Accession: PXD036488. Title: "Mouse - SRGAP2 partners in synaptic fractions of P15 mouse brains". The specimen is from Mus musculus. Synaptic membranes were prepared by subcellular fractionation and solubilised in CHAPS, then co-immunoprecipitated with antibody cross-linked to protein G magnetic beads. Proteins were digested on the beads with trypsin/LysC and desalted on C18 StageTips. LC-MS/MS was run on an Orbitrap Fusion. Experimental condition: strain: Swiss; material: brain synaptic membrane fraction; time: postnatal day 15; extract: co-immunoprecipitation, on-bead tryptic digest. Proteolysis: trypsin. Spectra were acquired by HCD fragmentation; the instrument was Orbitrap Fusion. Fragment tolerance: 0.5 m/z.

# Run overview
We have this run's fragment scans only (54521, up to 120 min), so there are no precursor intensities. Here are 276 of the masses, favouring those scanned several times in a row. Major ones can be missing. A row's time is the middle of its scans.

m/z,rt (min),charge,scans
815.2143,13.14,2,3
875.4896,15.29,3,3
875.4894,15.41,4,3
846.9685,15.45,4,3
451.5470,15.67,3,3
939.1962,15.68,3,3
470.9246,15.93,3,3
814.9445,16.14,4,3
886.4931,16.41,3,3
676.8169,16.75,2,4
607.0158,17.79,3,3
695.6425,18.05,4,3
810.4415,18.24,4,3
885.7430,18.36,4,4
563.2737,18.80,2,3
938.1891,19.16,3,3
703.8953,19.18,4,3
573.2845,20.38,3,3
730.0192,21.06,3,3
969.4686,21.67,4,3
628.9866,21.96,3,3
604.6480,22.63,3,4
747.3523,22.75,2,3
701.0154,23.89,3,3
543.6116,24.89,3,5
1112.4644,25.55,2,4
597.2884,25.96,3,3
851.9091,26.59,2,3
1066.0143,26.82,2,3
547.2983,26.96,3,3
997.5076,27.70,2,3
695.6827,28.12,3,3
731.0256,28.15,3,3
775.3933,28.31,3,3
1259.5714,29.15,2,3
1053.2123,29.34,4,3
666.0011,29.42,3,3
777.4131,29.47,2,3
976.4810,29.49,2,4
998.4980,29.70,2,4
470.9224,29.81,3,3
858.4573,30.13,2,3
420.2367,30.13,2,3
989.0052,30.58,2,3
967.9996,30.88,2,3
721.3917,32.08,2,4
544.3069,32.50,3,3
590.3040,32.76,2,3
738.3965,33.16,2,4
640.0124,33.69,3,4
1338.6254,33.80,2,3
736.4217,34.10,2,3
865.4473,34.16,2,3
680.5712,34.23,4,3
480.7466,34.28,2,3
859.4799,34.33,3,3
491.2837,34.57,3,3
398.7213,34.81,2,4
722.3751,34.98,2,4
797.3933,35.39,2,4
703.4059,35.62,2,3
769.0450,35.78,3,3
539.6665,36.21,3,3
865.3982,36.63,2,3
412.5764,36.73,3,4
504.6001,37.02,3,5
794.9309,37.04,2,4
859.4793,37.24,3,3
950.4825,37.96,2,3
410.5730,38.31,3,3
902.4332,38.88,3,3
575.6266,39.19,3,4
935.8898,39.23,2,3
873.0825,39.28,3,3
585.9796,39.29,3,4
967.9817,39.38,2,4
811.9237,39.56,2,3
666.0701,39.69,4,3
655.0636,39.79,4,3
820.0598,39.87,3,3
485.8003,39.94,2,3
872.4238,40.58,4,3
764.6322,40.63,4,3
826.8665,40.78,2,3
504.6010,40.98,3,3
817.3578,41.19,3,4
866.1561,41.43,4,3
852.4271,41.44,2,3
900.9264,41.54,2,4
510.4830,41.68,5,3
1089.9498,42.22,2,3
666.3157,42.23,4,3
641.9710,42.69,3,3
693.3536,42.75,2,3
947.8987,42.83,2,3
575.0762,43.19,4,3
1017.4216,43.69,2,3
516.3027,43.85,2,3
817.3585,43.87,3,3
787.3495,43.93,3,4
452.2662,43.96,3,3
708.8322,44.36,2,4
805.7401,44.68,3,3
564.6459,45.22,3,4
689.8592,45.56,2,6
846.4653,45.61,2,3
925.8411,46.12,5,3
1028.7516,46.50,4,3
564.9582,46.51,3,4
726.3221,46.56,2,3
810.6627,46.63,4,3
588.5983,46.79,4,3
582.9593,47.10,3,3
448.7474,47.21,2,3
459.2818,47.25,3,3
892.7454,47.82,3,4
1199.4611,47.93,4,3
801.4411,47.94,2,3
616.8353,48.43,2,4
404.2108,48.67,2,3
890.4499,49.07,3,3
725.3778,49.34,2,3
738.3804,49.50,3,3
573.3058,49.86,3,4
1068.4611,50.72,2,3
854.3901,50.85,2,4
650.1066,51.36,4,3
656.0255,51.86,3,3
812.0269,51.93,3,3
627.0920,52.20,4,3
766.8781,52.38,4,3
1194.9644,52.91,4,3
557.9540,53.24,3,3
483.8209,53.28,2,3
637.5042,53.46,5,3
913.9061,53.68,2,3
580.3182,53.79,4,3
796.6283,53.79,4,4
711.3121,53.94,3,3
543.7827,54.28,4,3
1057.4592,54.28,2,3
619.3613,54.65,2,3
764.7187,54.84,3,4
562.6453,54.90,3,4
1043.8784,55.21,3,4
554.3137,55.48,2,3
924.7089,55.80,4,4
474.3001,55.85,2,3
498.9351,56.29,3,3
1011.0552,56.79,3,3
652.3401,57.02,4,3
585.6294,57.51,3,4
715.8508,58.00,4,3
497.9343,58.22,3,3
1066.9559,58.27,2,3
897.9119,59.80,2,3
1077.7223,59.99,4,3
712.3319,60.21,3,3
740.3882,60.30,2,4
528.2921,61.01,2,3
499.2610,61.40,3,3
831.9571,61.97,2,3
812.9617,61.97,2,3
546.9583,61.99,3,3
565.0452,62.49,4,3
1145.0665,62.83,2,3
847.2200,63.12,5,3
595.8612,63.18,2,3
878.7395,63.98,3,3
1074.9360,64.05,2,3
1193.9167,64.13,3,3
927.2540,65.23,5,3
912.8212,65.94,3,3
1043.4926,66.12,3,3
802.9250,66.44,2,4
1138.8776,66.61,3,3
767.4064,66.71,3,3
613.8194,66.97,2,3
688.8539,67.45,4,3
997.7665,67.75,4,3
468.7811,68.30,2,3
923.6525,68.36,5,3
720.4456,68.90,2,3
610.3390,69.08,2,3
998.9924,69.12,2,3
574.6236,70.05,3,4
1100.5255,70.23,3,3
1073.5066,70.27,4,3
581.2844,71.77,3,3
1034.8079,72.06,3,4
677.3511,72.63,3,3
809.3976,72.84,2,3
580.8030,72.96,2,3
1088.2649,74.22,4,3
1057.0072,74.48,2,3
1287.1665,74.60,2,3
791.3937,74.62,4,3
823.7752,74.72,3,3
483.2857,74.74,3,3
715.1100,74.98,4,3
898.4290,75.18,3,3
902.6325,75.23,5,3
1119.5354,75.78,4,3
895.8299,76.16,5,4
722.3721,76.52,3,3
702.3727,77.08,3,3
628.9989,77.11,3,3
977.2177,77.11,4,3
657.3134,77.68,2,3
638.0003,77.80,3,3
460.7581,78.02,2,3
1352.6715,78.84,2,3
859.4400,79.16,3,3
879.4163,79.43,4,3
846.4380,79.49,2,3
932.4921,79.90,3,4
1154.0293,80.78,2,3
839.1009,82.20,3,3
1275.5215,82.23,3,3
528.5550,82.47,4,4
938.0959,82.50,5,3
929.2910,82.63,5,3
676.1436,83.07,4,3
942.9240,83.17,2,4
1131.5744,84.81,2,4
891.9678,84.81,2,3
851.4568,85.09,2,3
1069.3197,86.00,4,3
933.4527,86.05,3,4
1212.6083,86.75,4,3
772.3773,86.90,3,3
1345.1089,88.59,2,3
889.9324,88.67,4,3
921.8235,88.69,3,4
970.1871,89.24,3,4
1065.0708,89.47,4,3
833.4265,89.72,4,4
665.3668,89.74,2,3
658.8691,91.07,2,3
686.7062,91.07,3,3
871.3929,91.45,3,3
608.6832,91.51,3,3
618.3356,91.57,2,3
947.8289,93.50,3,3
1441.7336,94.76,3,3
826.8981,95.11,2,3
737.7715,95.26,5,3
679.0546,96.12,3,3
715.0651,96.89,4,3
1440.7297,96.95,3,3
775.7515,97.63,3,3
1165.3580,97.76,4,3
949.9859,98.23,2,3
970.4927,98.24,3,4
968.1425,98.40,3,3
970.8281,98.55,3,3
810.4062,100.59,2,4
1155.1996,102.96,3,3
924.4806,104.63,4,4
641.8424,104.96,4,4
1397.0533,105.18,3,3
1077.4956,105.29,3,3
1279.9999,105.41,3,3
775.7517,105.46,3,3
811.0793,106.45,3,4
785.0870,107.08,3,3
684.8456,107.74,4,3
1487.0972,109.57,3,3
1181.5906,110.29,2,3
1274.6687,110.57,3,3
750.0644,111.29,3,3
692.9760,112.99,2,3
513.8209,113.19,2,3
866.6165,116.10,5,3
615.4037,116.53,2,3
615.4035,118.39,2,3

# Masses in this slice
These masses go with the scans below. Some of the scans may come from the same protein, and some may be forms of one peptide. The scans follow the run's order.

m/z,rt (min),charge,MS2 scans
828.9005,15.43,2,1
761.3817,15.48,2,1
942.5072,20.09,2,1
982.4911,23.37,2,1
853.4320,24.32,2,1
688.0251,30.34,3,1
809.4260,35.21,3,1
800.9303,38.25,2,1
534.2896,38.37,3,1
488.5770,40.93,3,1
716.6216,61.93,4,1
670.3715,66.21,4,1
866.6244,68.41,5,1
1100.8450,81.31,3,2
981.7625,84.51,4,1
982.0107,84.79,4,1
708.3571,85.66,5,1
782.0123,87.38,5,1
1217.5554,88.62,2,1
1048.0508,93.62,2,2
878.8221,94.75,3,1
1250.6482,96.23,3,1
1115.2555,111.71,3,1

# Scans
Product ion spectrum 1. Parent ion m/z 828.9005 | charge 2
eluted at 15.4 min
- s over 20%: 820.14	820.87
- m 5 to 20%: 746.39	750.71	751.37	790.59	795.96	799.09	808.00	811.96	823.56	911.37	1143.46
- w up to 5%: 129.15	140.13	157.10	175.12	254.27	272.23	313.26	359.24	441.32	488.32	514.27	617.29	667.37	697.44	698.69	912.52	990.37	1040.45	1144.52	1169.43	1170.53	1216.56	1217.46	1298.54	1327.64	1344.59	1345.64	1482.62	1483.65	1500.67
Sequence: RRQPEEDEEELAR
Conf.: very strong, 99%
From: AP-3 complex subunit delta-1 (Ap3d1, O54774)
Marked peaks:
129.15  a1
157.10  y1-H2O
175.12  y1
313.26  b2
359.24  y3
441.32  b3
488.32  y4
617.29  y5
667.37  b5
746.39  y6
750.71  y12++
820.14  p-H2O++
820.87  p-NH3++
911.37  b7
912.52  b7 isotope
1040.45  b8
1169.43  b9
1170.53  b9 isotope
1216.56  y10
1217.46  y10 isotope
1298.54  b10

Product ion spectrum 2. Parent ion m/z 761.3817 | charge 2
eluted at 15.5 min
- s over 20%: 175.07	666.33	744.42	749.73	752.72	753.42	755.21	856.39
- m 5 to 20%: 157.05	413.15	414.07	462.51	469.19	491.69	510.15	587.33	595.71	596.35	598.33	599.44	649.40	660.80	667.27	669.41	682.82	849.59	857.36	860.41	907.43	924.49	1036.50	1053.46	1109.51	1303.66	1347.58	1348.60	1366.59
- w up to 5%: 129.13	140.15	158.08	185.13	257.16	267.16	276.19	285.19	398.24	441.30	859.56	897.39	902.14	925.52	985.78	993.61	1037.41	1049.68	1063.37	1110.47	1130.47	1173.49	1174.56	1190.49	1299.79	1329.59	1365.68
Sequence: AIFHEEEPRHTR
Conf.: very strong, 99%
From: AP-3 complex subunit delta-1 (Ap3d1, O54774)
Marked peaks:
175.07  y1
185.13  b2
276.19  y2
398.24  y6++
413.15  y3
441.30  a4
469.19  b4
595.71  y9++
598.33  b5
599.44  b5 isotope
649.40  y5-NH3
660.80  y10-H2O++ or y10-NH3++
666.33  y5
667.27  y5 isotope
669.41  y10++
752.72  p-H2O++
856.39  b7
857.36  b7 isotope
907.43  y7-NH3
924.49  y7
925.52  y7 isotope
1036.50  y8-NH3
1037.41  y8-NH3 isotope
1053.46  y8
1109.51  b9
1110.47  b9 isotope
1173.49  y9-NH3
1174.56  y9-NH3 isotope
1190.49  y9
1329.59  b11-H2O
1347.58  b11
1348.60  b11 isotope

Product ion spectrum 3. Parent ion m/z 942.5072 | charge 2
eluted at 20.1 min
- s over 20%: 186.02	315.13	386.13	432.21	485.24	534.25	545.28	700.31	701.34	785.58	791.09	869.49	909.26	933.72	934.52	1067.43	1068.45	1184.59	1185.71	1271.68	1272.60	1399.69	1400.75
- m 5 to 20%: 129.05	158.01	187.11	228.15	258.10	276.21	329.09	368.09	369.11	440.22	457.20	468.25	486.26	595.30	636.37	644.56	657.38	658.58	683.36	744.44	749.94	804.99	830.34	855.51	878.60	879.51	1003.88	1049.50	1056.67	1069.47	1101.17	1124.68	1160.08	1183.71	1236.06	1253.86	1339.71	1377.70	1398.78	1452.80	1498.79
Sequence: NAEAVKSPEKEGVLGVEK
Conf.: very strong, 99%
From: AP-3 complex subunit delta-1 (Ap3d1, O54774)
Marked peaks:
129.05  y1-H2O
158.01  a2
186.02  b2
258.10  y2-H2O
276.21  y2
315.13  b3
368.09  b4-H2O
369.11  b4-NH3
386.13  b4
432.21  y4
457.20  a5
468.25  b5-NH3
485.24  b5
486.26  b5 isotope
545.28  y5
595.30  b6-H2O
636.37  y12++
683.36  b7-NH3 or y7-H2O
700.31  b7
749.94  y14++
785.58  y15++
804.99  b16++
830.34  y8
869.49  b17++
933.72  p-H2O++
1183.71  b11
1184.59  y11
1185.71  y11 isotope
1271.68  y12
1272.60  y12 isotope
1339.71  b13
1399.69  y13
1400.75  y13 isotope
1452.80  b14
1498.79  y14

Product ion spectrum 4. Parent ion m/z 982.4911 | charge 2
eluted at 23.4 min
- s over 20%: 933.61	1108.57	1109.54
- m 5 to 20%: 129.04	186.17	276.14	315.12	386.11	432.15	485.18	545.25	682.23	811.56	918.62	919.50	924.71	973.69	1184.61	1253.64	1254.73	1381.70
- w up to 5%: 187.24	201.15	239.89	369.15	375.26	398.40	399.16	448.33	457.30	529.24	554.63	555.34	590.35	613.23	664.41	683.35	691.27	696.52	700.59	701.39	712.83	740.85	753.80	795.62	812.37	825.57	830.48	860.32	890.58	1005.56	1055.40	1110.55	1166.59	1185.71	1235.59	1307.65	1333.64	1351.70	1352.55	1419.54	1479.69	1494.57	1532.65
Compared with scan 3, the neutral mass is about 79.97 Da heavier. Shared peaks include scan 3's b3, b4, b5, y2, y4, y5, y8 and y11. Moved by the same mass, divided by the ion's charge: scan 3's b13 to 1419.54, b14 to 1532.65, y12 to 1351.70, y13 to 1479.69, y15++ to 825.57.
Sequence: NAEAVKS[+79.9663]PEKEGVLGVEK
Conf.: strong, 95%
From: AP-3 complex subunit delta-1 (Ap3d1, O54774)
Marked peaks:
129.04  y1-H2O
186.17  b2
276.14  y2
315.12  b3
369.15  b4-NH3
375.26  y3
386.11  b4
432.15  y4
457.30  a5
485.18  b5
545.25  y5
613.23  b6
682.23  b7-H3PO4
701.39  y7
825.57  y15++
830.48  y8
860.32  b8-NH3
933.61  p-H3PO4++
973.69  p-H2O++
1166.59  y11-H2O
1184.61  y11
1185.71  y11 isotope
1253.64  y12-H3PO4
1254.73  y12-H3PO4 isotope
1333.64  y12-H2O
1351.70  y12
1352.55  y12 isotope
1381.70  y13-H3PO4
1419.54  b13
1479.69  y13
1532.65  b14

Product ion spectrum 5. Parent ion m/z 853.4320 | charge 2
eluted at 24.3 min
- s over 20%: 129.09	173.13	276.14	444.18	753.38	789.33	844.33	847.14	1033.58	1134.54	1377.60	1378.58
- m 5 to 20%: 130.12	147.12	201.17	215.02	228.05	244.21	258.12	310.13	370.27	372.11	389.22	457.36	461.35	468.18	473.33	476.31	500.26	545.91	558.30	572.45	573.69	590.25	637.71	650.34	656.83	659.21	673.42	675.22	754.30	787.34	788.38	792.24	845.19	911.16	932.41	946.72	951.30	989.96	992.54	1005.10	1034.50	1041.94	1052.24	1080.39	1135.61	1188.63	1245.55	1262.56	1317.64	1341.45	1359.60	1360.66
Sequence: SLKDQTTDLNNSLEK
Conf.: very strong, 99%
From: Golgb1 protein (Golgb1, B2RWW2)
Marked peaks:
129.09  y1-H2O
147.12  y1
173.13  a2
201.17  b2
258.12  y2-H2O
276.14  y2
372.11  y3-NH3
389.22  y3
444.18  b4
476.31  y4
572.45  b5
590.25  y5
673.42  b6
753.38  y13++
844.33  p-H2O++
932.41  y8
1033.58  y9
1034.50  y9 isotope
1134.54  y10
1135.61  y10 isotope
1245.55  y11-NH3
1262.56  y11
1317.64  b12
1359.60  y12-H2O
1360.66  y12-NH3
1377.60  y12
1378.58  y12 isotope

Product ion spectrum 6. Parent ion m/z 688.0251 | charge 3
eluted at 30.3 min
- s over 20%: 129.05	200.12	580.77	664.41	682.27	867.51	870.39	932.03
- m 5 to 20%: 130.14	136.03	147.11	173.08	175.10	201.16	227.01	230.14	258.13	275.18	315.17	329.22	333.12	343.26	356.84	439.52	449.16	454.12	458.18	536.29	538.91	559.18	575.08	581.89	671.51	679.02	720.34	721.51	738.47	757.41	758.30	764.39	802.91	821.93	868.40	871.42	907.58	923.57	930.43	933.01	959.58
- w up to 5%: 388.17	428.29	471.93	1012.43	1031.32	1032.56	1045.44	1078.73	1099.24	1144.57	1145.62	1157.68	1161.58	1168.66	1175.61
Sequence: AKEEELQRLNMALSSSQK
Conf.: very strong, 99%
From: Golgb1 protein (Golgb1, B2RWW2)
Marked peaks:
129.05  y1-H2O
147.11  y1
200.12  b2
258.13  y2-NH3
275.18  y2
329.22  b3
449.16  y4
458.18  b4
536.29  y5
559.18  a5
664.41  y17+++
720.34  y7
738.47  y13++
802.91  y14++
867.51  y15++
932.03  y16++
1078.73  y10

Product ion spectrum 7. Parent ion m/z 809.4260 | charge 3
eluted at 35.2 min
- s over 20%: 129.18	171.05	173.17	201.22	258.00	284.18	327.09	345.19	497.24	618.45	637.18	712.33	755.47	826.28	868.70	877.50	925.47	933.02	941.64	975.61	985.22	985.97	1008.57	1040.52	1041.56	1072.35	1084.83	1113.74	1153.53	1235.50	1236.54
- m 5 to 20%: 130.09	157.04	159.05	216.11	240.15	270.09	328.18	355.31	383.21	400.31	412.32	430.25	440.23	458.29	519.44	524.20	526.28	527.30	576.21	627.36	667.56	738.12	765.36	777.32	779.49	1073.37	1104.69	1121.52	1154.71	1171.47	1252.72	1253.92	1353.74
Sequence: SLGSLSQGSANATVLDVAQTGGHKK
Conf.: very strong, 99%
From: Rap guanine nucleotide exchange factor 2 (Rapgef2, Q8CHG7)
Marked peaks:
173.17  a2
201.22  b2
240.15  b3-H2O
258.00  b3
327.09  b4-H2O
345.19  b4
412.32  y3
430.25  a5
440.23  b5-H2O
458.29  b5
526.28  y5
627.36  y6
637.18  b14++
712.33  b8-H2O
755.47  y7
826.28  y8
877.50  y18++
925.47  y9
941.64  y19++
985.22  y20++
1040.52  y10
1041.56  y21++
1084.83  y22++
1104.69  y23-H2O++
1113.74  y23++
1153.53  y11
1154.71  y11 isotope
1252.72  y12
1353.74  y13

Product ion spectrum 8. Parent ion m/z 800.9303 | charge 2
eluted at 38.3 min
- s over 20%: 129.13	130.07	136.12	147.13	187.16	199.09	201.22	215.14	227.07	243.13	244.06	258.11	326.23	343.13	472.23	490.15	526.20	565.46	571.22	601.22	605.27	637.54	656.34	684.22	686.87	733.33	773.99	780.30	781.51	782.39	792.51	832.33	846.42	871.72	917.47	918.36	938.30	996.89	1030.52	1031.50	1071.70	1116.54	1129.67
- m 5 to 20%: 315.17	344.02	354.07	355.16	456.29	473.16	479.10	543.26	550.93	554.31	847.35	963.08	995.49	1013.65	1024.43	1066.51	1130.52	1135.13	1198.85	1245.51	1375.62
Sequence: DLNEVIAIKDSQQK
Conf.: very strong, 99%
From: Golgb1 protein (Golgb1, B2RWW2)
Marked peaks:
129.13  y1-H2O
147.13  y1
201.22  a2
258.11  y2-NH3
315.17  a3
326.23  b3-NH3
343.13  b3
472.23  b4
490.15  y4
543.26  a5
554.31  b5-NH3
565.46  y10++
571.22  b5
605.27  y5
656.34  a6
684.22  b6
686.87  y12++
733.33  y6
846.42  y7
847.35  y7 isotope
917.47  y8
918.36  y8 isotope
1030.52  y9
1031.50  y9 isotope
1129.67  y10
1130.52  y10 isotope

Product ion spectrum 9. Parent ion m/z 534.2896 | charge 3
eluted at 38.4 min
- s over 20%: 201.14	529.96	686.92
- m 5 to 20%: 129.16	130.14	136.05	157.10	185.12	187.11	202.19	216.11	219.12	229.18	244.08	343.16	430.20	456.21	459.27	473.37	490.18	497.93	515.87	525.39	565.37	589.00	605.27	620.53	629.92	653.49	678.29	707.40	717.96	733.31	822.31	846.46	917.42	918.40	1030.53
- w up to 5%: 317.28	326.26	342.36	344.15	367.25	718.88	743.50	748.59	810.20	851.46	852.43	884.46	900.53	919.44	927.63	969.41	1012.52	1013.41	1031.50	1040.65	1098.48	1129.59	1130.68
The same neutral mass as scan 8, at another charge and at about the same time. Recurring here: that scan's y5, y6, y7, y8, y9, y10, y10++ and y12++.
Sequence: DLNEVIAIKDSQQK
Conf.: very strong, 99%
From: Golgb1 protein (Golgb1, B2RWW2)
Marked peaks:
129.16  y1-H2O or y2-H2O++
201.14  a2
229.18  b2
343.16  b3
367.25  y6++
459.27  y8++
490.18  y4
515.87  y9++
565.37  y10++
605.27  y5
629.92  y11++
678.29  y12-NH3++ or y12-H2O++
686.92  y12++
733.31  y6
743.50  y13++
846.46  y7
851.46  b8-NH3
917.42  y8
918.40  y8 isotope
1030.53  y9
1031.50  y9 isotope
1129.59  y10
1130.68  y10 isotope

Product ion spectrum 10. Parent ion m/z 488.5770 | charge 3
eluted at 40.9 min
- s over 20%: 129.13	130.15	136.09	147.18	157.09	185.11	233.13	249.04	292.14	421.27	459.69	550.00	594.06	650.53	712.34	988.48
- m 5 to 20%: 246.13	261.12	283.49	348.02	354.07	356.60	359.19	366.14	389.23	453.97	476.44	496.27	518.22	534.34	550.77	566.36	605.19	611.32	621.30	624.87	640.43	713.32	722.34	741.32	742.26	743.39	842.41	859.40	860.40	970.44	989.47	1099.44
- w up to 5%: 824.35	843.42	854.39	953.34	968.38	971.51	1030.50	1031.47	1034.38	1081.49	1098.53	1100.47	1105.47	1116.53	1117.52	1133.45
Sequence: SPYQEFTDHLVK
Conf.: very strong, 99%
From: Small ribosomal subunit protein uS5 (Rps2, P25444)
Marked peaks:
129.13  y1-H2O
136.09  immonium Y
147.18  y1
157.09  a2
185.11  b2
246.13  y2
348.02  b3
356.60  y6++
359.19  y3
421.27  y7-H2O++ or y10-H2O+++
459.69  y11+++
496.27  y4
605.19  b5
611.32  y5
640.43  y10++
650.53  b11-H2O++
712.34  y6
713.32  y6 isotope
842.41  y7-NH3
843.42  y7-NH3 isotope
859.40  y7
860.40  y7 isotope
968.38  b8
970.44  y8-H2O
971.51  y8-H2O isotope
988.48  y8
989.47  y8 isotope
1098.53  y9-H2O
1099.44  y9-NH3
1100.47  y9-NH3 isotope
1105.47  b9
1116.53  y9
1117.52  y9 isotope

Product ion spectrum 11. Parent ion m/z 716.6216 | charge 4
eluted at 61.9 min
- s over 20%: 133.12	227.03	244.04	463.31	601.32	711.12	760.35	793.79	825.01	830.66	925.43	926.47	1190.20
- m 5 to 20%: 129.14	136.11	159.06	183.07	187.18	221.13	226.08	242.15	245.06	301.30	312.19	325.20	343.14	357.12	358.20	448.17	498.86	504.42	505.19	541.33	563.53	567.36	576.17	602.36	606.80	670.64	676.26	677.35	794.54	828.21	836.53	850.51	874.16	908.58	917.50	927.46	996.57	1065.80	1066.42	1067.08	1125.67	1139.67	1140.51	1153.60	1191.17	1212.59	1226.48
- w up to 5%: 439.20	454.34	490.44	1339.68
Sequence: DQLQTFSEEHPVLLTEAPLNPSKNR
Conf.: very strong, 99%
From: Beta-centractin (Actr1b, Q8R5C5)
Marked peaks:
226.08  b2-H2O
227.03  b2-NH3
244.04  b2
301.30  y5++
357.12  b3
463.31  y8++
498.86  y9++
563.53  y10++
601.32  y5
602.36  y5 isotope
670.64  y12++
711.12  y19+++
760.35  y20+++
793.79  y21+++
825.01  y15++
830.66  y22-H2O+++
836.53  y22+++
874.16  y23+++
925.43  y8
926.47  y8 isotope
996.57  y9
1125.67  y10
1139.67  y20++
1190.20  y21++
1226.48  y11
1339.68  y12

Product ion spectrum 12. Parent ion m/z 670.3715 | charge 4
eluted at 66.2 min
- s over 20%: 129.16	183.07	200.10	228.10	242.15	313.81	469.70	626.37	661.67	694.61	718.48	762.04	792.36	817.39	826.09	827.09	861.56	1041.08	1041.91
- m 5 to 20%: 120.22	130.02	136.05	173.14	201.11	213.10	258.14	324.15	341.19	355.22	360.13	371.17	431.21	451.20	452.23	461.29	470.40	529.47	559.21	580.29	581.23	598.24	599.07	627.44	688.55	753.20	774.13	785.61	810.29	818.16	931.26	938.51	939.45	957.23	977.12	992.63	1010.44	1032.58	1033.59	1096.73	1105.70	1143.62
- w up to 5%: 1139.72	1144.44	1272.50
Sequence: QVLQEPDFAQSLLRDPNTPIIRK
Conf.: very strong, 99%
From: Frizzled-3 (Fzd3, Q61086)
Marked peaks:
200.10  a2
228.10  b2
313.81  y5++
324.15  b3-NH3
341.19  b3
451.20  b4-H2O
452.23  b4-NH3
469.70  y8++
529.47  y4
580.29  b5-H2O
598.24  b5
626.37  y5
627.44  y5 isotope
694.61  y18+++
718.48  y12++
762.04  y13++
792.36  b7-H2O
810.29  b7
826.09  y14++
861.56  y15++
938.51  y8
992.63  y17++
1010.44  b9-H2O
1041.08  y18++
1096.73  y19-H2O++
1105.70  y19++

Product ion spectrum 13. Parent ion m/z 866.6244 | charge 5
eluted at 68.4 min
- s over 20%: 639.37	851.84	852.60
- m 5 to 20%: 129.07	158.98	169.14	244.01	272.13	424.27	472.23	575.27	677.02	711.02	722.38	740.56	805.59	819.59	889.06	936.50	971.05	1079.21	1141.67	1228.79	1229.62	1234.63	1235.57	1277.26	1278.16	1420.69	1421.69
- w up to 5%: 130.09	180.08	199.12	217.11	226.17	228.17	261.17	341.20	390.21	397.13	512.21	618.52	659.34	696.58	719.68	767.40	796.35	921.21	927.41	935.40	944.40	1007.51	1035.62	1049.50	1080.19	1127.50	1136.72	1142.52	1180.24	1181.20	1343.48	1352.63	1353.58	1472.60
Sequence: KVPVPEGLDLDAWINEPPSDSESEDEKPKAIFHEEEPR
Conf.: very strong, 99%
From: AP-3 complex subunit delta-1 (Ap3d1, O54774)
Marked peaks:
158.98  immonium W
228.17  b2
261.17  b5++
272.13  y2
424.27  b4
472.23  y7++
512.21  y4-H2O
659.34  y5
677.02  y11++
711.02  b13++
767.40  b14++
796.35  y6
805.59  y13++
819.59  y21+++
851.84  y22+++
889.06  b16++
935.40  b9
971.05  y16++
1035.62  y17++
1127.50  y9
1136.72  y19++
1180.24  y20++
1228.79  y21++
1234.63  b12
1235.57  b12 isotope
1277.26  y22++
1352.63  y11
1353.58  y11 isotope
1420.69  b13
1421.69  b13 isotope

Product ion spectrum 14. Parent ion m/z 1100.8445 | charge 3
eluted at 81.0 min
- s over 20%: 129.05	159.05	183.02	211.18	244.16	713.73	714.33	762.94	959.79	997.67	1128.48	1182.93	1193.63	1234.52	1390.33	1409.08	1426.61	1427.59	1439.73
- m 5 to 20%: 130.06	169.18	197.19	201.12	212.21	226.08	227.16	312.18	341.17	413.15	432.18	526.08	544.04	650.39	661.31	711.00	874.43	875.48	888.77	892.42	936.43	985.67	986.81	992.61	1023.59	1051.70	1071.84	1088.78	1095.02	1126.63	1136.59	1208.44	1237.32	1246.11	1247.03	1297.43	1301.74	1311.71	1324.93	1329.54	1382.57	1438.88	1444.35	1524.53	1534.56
Relative to scan 13, the neutral mass is about 1028.57 Da lighter. Shared peaks include that scan's b12 and b13++. Moved by the same mass, divided by the ion's charge: scan 13's y22++ to 762.94 (y13++ here).
Sequence: KVPVPEGLDLDAWINEPPSDSES[+79.9663]EDEKPK
Conf.: weak, 55%
Close rivals: KVPVPEGLDLDAWINEPPSDS[+79.9663]ESEDEKPK (very weak, 20%)
Positional isomers that this scan does not fully resolve.
From: AP-3 complex subunit delta-1 (Ap3d1, O54774), if the peptide is right
Marked peaks (first sequence):
129.05  y1-H2O
159.05  immonium W
211.18  b2-NH3
226.08  y2-H2O
244.16  y2
650.39  b6
711.00  b13++
713.73  y18+++ or y13-H3PO4++
762.94  y13++
875.48  y15-H2O++
959.79  y25+++
1095.02  p-H2O+++
1128.48  y9
1234.52  b12
1297.43  y22++
1329.54  y12-H3PO4
1390.33  y25-H3PO4++ or y24++
1426.61  y13-H3PO4
1524.53  y13

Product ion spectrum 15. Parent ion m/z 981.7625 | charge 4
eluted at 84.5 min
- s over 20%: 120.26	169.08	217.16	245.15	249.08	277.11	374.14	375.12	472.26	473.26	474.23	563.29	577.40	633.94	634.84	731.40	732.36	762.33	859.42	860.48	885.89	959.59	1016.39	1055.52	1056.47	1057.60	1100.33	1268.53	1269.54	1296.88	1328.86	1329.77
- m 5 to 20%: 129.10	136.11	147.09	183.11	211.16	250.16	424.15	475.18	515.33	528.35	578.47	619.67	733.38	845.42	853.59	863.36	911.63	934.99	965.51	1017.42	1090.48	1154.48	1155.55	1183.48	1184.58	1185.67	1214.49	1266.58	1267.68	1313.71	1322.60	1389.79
Sequence: RYQDAPGVEHIPVVQIDLSVPLKVPGMPM[+15.9949]SDQYVK as its M+2 isotope
Conf.: weak, 55%
Close rivals: RYQDAPGVEHIPVVQIDLSVPLKVPGM[+15.9949]PMSDQYVK as its M+2 isotope (very weak, 25%); RYQDAPGVEHIPVVQIDLSVPLKVP[+15.9949]GMPMSDQYVK as its M+2 isotope (very weak, 10%)
Positional isomers that this scan does not fully resolve.
From: AP-3 complex subunit delta-1 (Ap3d1, O54774)
Marked peaks (first sequence):
129.10  a1 or y1-H2O
136.11  immonium Y
147.09  y1
563.29  b4
577.40  b10++
633.94  b11++
731.40  b6
845.42  b15++
853.59  y15++
959.59  b17++
1016.39  b9 or b18++
1100.33  b20-H2O++
1154.48  y10-NH3
1155.55  y10-NH3 isotope
1214.49  b22++
1266.58  b11
1268.53  y11
1269.54  y11 isotope
1328.86  y24++

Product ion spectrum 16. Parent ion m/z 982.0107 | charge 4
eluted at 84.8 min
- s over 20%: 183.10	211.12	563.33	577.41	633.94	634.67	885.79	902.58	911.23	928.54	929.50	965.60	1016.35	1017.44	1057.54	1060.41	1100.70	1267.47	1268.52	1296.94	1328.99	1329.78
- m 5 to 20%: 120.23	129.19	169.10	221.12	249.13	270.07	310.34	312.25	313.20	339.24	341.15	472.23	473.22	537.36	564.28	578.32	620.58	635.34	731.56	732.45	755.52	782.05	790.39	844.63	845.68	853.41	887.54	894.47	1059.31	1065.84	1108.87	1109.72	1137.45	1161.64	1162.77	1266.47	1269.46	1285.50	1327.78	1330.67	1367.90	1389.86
Sequence: RYQDAPGVEHIPVVQIDLSVPLKVPGMPM[+15.9949]SDQYVK as its M+3 isotope
Conf.: very weak, 35%
Close rivals: RYQDAPGVEHIPVVQIDLSVPLKVPGM[+15.9949]PMSDQYVK as its M+3 isotope (very weak, 25%); RYQ[+0.9840]DAPGVEHIPVVQIDLSVPLKVPGMPM[+15.9949]SDQYVK as its M+2 isotope (very weak, 15%); RYQDAPGVEHIPVVQ[+0.9840]IDLSVPLKVPGMPM[+15.9949]SDQYVK as its M+2 isotope (very weak, 10%)
From: AP-3 complex subunit delta-1 (Ap3d1, O54774)
Marked peaks (first sequence):
129.19  a1 or y1-H2O
537.36  y4
563.33  b4
564.28  b4 isotope
577.41  b10++
633.94  b11++
845.68  b15++
853.41  y15++
887.54  b8
1016.35  b9 or b18++
1060.41  y19++
1266.47  b11
1268.52  y11
1269.46  y11 isotope
1327.78  b24++
1328.99  y24++

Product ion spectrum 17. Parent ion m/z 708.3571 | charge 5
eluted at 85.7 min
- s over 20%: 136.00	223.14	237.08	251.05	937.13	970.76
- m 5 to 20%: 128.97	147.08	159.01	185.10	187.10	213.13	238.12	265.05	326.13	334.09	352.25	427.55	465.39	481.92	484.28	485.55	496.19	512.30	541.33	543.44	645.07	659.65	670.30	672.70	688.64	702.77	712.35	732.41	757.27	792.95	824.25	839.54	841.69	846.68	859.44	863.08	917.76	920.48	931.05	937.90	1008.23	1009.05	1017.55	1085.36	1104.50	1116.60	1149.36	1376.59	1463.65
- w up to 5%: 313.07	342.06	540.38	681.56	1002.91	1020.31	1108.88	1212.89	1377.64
Sequence: TYSYLTPDLWKETVFTKSPYQEFTDHLVK as its M+1 isotope
Conf.: strong, 85%
From: Small ribosomal subunit protein uS5 (Rps2, P25444)
Marked peaks:
136.00  immonium Y
147.08  y1
159.01  immonium W
237.08  a2
265.05  b2
334.09  b3-H2O
352.25  b3
496.19  y4
712.35  y6
732.41  y12++
859.44  y7
920.48  y15++
937.13  y23+++
1008.23  y25+++
1085.36  y18++
1116.60  y9
1149.36  y19++
1376.59  y11
1377.64  y11 isotope

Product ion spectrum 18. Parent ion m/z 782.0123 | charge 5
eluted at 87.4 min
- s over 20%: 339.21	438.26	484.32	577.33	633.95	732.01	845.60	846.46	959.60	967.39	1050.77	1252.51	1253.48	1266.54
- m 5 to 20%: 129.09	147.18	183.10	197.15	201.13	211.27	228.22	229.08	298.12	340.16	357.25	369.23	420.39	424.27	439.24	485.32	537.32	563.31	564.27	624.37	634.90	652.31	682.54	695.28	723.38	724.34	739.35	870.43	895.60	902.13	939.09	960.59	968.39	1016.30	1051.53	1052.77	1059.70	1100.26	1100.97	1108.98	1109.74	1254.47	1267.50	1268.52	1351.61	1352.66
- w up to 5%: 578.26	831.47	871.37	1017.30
Sequence: RYQDAPGVEHIPVVQIDLSVPLKVPGMPMSDQYVK
Conf.: very strong, 99%
From: AP-3 complex subunit delta-1 (Ap3d1, O54774)
Marked peaks:
129.09  a1 or y1-H2O
147.18  y1
229.08  y2-NH3
484.32  y8++
537.32  y4
563.31  b4
564.27  b4 isotope
577.33  b10++
633.95  b11++
652.31  y5
682.54  b12++
732.01  b13++
739.35  y6
845.60  b15++ or y15++
870.43  y7
871.37  y7 isotope
902.13  b16++
959.60  b17++
967.39  y8
968.39  y8 isotope
1016.30  b18++ or b9
1050.77  b19-H2O++ or b29-H2O+++
1059.70  b19++
1100.26  b20-H2O++ or y20-H2O++
1252.51  y11
1253.48  y11 isotope
1266.54  b11
1267.50  b11 isotope
1351.61  y12
1352.66  y12 isotope

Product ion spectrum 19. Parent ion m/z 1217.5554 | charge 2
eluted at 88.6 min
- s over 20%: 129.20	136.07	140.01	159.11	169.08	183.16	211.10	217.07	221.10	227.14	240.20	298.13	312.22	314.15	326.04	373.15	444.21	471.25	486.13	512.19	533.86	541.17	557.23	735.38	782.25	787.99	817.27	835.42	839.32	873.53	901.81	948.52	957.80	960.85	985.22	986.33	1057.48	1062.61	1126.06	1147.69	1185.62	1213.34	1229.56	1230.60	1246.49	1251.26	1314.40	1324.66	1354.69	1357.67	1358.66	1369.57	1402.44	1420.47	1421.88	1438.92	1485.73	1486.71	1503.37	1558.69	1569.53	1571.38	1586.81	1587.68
Sequence: LAPFQPQGFAGAEEDEDEQVSAV
Conf.: strong, 90%
From: Rap guanine nucleotide exchange factor 2 (Rapgef2, Q8CHG7)
Marked peaks:
486.13  y5-NH3
557.23  b5
782.25  b7
839.32  b8
1057.48  b10
1185.62  b12
1314.40  b13
1558.69  b15

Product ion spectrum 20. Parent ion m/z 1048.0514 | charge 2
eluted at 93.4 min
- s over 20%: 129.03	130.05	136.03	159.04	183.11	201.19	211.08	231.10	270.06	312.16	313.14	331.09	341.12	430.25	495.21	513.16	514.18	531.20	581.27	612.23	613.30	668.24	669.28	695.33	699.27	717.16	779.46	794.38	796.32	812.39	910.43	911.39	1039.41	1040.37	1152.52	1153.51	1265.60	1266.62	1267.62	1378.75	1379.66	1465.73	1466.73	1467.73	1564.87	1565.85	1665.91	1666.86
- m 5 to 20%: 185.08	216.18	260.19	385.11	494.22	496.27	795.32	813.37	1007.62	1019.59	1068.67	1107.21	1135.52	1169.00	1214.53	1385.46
Sequence: DSQVTVSIILENQSSSFLK
Conf.: very strong, 99%
From: AP-3 complex subunit delta-1 (Ap3d1, O54774)
Marked peaks:
129.03  y1-H2O
185.08  b2-H2O
260.19  y2
313.14  b3-H2O
331.09  b3
430.25  b4
494.22  y4
513.16  b5-H2O
531.20  b5
581.27  y5
612.23  b6-H2O
668.24  y6
669.28  y6 isotope
699.27  b7-H2O
717.16  b7
796.32  y7
812.39  b8-H2O
910.43  y8
911.39  y8 isotope
1039.41  y9
1040.37  y9 isotope
1135.52  y10-NH3
1152.52  y10
1153.51  y10 isotope
1265.60  y11
1266.62  y11 isotope
1378.75  y12
1465.73  y13
1564.87  y14
1565.85  y14 isotope
1665.91  y15

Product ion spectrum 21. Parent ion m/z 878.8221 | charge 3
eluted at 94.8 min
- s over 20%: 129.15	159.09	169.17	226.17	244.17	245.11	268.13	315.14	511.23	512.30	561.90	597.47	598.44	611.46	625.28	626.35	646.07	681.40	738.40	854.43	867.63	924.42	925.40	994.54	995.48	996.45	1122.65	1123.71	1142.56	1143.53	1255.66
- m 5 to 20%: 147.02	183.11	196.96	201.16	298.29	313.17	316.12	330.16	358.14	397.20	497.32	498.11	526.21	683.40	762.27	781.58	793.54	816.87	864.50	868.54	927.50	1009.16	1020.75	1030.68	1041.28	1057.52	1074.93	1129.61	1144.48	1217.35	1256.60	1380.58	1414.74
Sequence: LQAKGVPVAEEVSALFAGELNPVAPK
Conf.: very strong, 99%
From: AP-3 complex subunit delta-1 (Ap3d1, O54774)
Marked peaks:
147.02  y1
226.17  y2-H2O
244.17  y2
313.17  b3
315.14  y3
397.20  y4-NH3 or b8++
497.32  b10++
498.11  b5 or y10++
511.23  y5
512.30  y5 isotope
561.90  b11++
597.47  b6
611.46  b12++
625.28  y6
626.35  y6 isotope
681.40  b14-H2O++
738.40  y7
793.54  b8
864.50  b9
924.42  y9
925.40  y9 isotope
995.48  y10
996.45  y10 isotope
1122.65  b11
1123.71  b11 isotope
1142.56  y11
1255.66  y12
1256.60  y12 isotope

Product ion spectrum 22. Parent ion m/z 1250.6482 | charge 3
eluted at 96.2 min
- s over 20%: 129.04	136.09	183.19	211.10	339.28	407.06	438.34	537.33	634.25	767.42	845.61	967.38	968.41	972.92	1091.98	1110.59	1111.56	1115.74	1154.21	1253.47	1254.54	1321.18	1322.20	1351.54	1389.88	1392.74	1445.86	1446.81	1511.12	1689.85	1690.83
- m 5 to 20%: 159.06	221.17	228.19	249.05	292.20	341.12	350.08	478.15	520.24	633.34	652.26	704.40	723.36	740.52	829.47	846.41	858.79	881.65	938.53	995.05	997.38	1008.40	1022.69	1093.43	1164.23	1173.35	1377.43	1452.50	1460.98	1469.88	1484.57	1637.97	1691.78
Compared with scan 18, this peptide measures about 156.10 Da lighter. Recurring here: that scan's y4, y5, y8 and y12. Moved by the same mass, divided by the ion's charge: scan 18's b4 to 407.06 (b3 here), b11 to 1110.59 (b10 here), b17++ to 881.65 (b16++ here).
Sequence: YQDAPGVEHIPVVQIDLSVPLKVPGMPMSDQYVK
Conf.: strong, 90%
From: AP-3 complex subunit delta-1 (Ap3d1, O54774)
Marked peaks:
129.04  y1-H2O
136.09  immonium Y
228.19  y2-H2O
292.20  b2
407.06  b3
478.15  b4
520.24  y4-NH3
537.33  y4
634.25  y5-H2O
652.26  y5
740.52  y13++
767.42  b14++
845.61  y15++
881.65  b16++
938.53  y17++
967.38  y8
968.41  y8 isotope
972.92  b18-NH3++ or b18-H2O++
995.05  y18++
997.38  b9
1091.98  y30+++
1093.43  b10-NH3
1110.59  b10
1111.56  b10 isotope
1164.23  y21-H2O++
1173.35  y21++
1321.18  y24++
1351.54  y12
1377.43  y25++
1392.74  b26++
1445.86  y26++
1689.85  y15
1690.83  y15 isotope

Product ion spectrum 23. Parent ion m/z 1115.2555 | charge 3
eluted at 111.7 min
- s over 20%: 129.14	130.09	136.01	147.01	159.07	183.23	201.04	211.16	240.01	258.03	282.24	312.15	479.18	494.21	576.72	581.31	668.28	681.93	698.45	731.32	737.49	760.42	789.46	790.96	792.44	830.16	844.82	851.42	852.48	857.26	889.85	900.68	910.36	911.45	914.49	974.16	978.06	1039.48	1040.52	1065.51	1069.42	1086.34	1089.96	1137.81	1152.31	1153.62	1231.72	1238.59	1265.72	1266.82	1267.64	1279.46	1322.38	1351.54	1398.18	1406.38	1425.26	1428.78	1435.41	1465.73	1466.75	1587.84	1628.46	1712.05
Sequence: VTYDIQASLQKDSQVTVSIILENQSSSFLK as its M+2 isotope
Conf.: strong, 95%
From: AP-3 complex subunit delta-1 (Ap3d1, O54774)
Marked peaks:
136.01  immonium Y
147.01  y1
201.04  b2
282.24  y5-H2O++
479.18  b4
494.21  y4
576.72  y10++
581.31  y5
668.28  y6
681.93  b12++
789.46  b14++
851.42  y23+++
889.85  b16++
910.36  y8
911.45  y8 isotope
1039.48  y9
1152.31  b21++
1265.72  y11
1266.82  y11 isotope
1465.73  y13
1466.75  y13 isotope

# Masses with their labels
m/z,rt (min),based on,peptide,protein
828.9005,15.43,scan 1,RRQPEEDEEELAR,Ap3d1
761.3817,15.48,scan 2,AIFHEEEPRHTR,Ap3d1
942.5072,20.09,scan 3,NAEAVKSPEKEGVLGVEK,Ap3d1
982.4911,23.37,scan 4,NAEAVKS[+79.9663]PEKEGVLGVEK,Ap3d1
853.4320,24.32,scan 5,SLKDQTTDLNNSLEK,Golgb1
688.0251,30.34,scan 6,AKEEELQRLNMALSSSQK,Golgb1
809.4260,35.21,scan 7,SLGSLSQGSANATVLDVAQTGGHKK,Rapgef2
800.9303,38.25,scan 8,DLNEVIAIKDSQQK,Golgb1
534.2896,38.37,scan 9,DLNEVIAIKDSQQK,Golgb1
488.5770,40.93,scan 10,SPYQEFTDHLVK,Rps2
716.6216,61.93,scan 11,DQLQTFSEEHPVLLTEAPLNPSKNR,Actr1b
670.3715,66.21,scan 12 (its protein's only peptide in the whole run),QVLQEPDFAQSLLRDPNTPIIRK,Fzd3 (rests on one peptide)
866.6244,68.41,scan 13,KVPVPEGLDLDAWINEPPSDSESEDEKPKAIFHEEEPR,Ap3d1
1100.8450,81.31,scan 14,KVPVPEGLDLDAWINEPPSDSES[+79.9663]EDEKPK (uncertain),"Ap3d1, if the peptide is right"
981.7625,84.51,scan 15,RYQDAPGVEHIPVVQIDLSVPLKVPGMPM[+15.9949]SDQYVK as its M+2 isotope (site uncertain),Ap3d1
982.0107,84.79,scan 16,RYQDAPGVEHIPVVQIDLSVPLKVPGMPM[+15.9949]SDQYVK as its M+3 isotope (modification uncertain),Ap3d1
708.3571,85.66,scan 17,TYSYLTPDLWKETVFTKSPYQEFTDHLVK as its M+1 isotope,Rps2
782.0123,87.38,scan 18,RYQDAPGVEHIPVVQIDLSVPLKVPGMPMSDQYVK,Ap3d1
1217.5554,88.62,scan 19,LAPFQPQGFAGAEEDEDEQVSAV,Rapgef2
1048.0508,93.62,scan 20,DSQVTVSIILENQSSSFLK,Ap3d1
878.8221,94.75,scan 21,LQAKGVPVAEEVSALFAGELNPVAPK,Ap3d1
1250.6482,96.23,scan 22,YQDAPGVEHIPVVQIDLSVPLKVPGMPMSDQYVK,Ap3d1
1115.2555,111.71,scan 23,VTYDIQASLQKDSQVTVSIILENQSSSFLK as its M+2 isotope,Ap3d1

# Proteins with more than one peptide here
- Scans 1, 2, 3, 4, 13, 15, 16, 18, 20, 21, 22 and 23: 9 peptides of AP-3 complex subunit delta-1 (Ap3d1, O54774). These scans cover residues 585-610, 614-667, 692-726, 819-836 and 979-1008 of its 1199 residues. Scan 14 may belong here too.
- Scans 5, 6, 8 and 9: 3 peptides of Golgb1 protein (Golgb1, B2RWW2). These scans cover residues 2304-2318, 2527-2540 and 2617-2634 of its 3238 residues.
- Scans 7 and 19: 2 peptides of Rap guanine nucleotide exchange factor 2 (Rapgef2, Q8CHG7). These scans cover residues 930-954 and 1474-1496 of its 1496 residues.
- Scans 10 and 17: 2 peptides of Small ribosomal subunit protein uS5 (Rps2, P25444). These scans cover residues 247-275 of its 293 residues.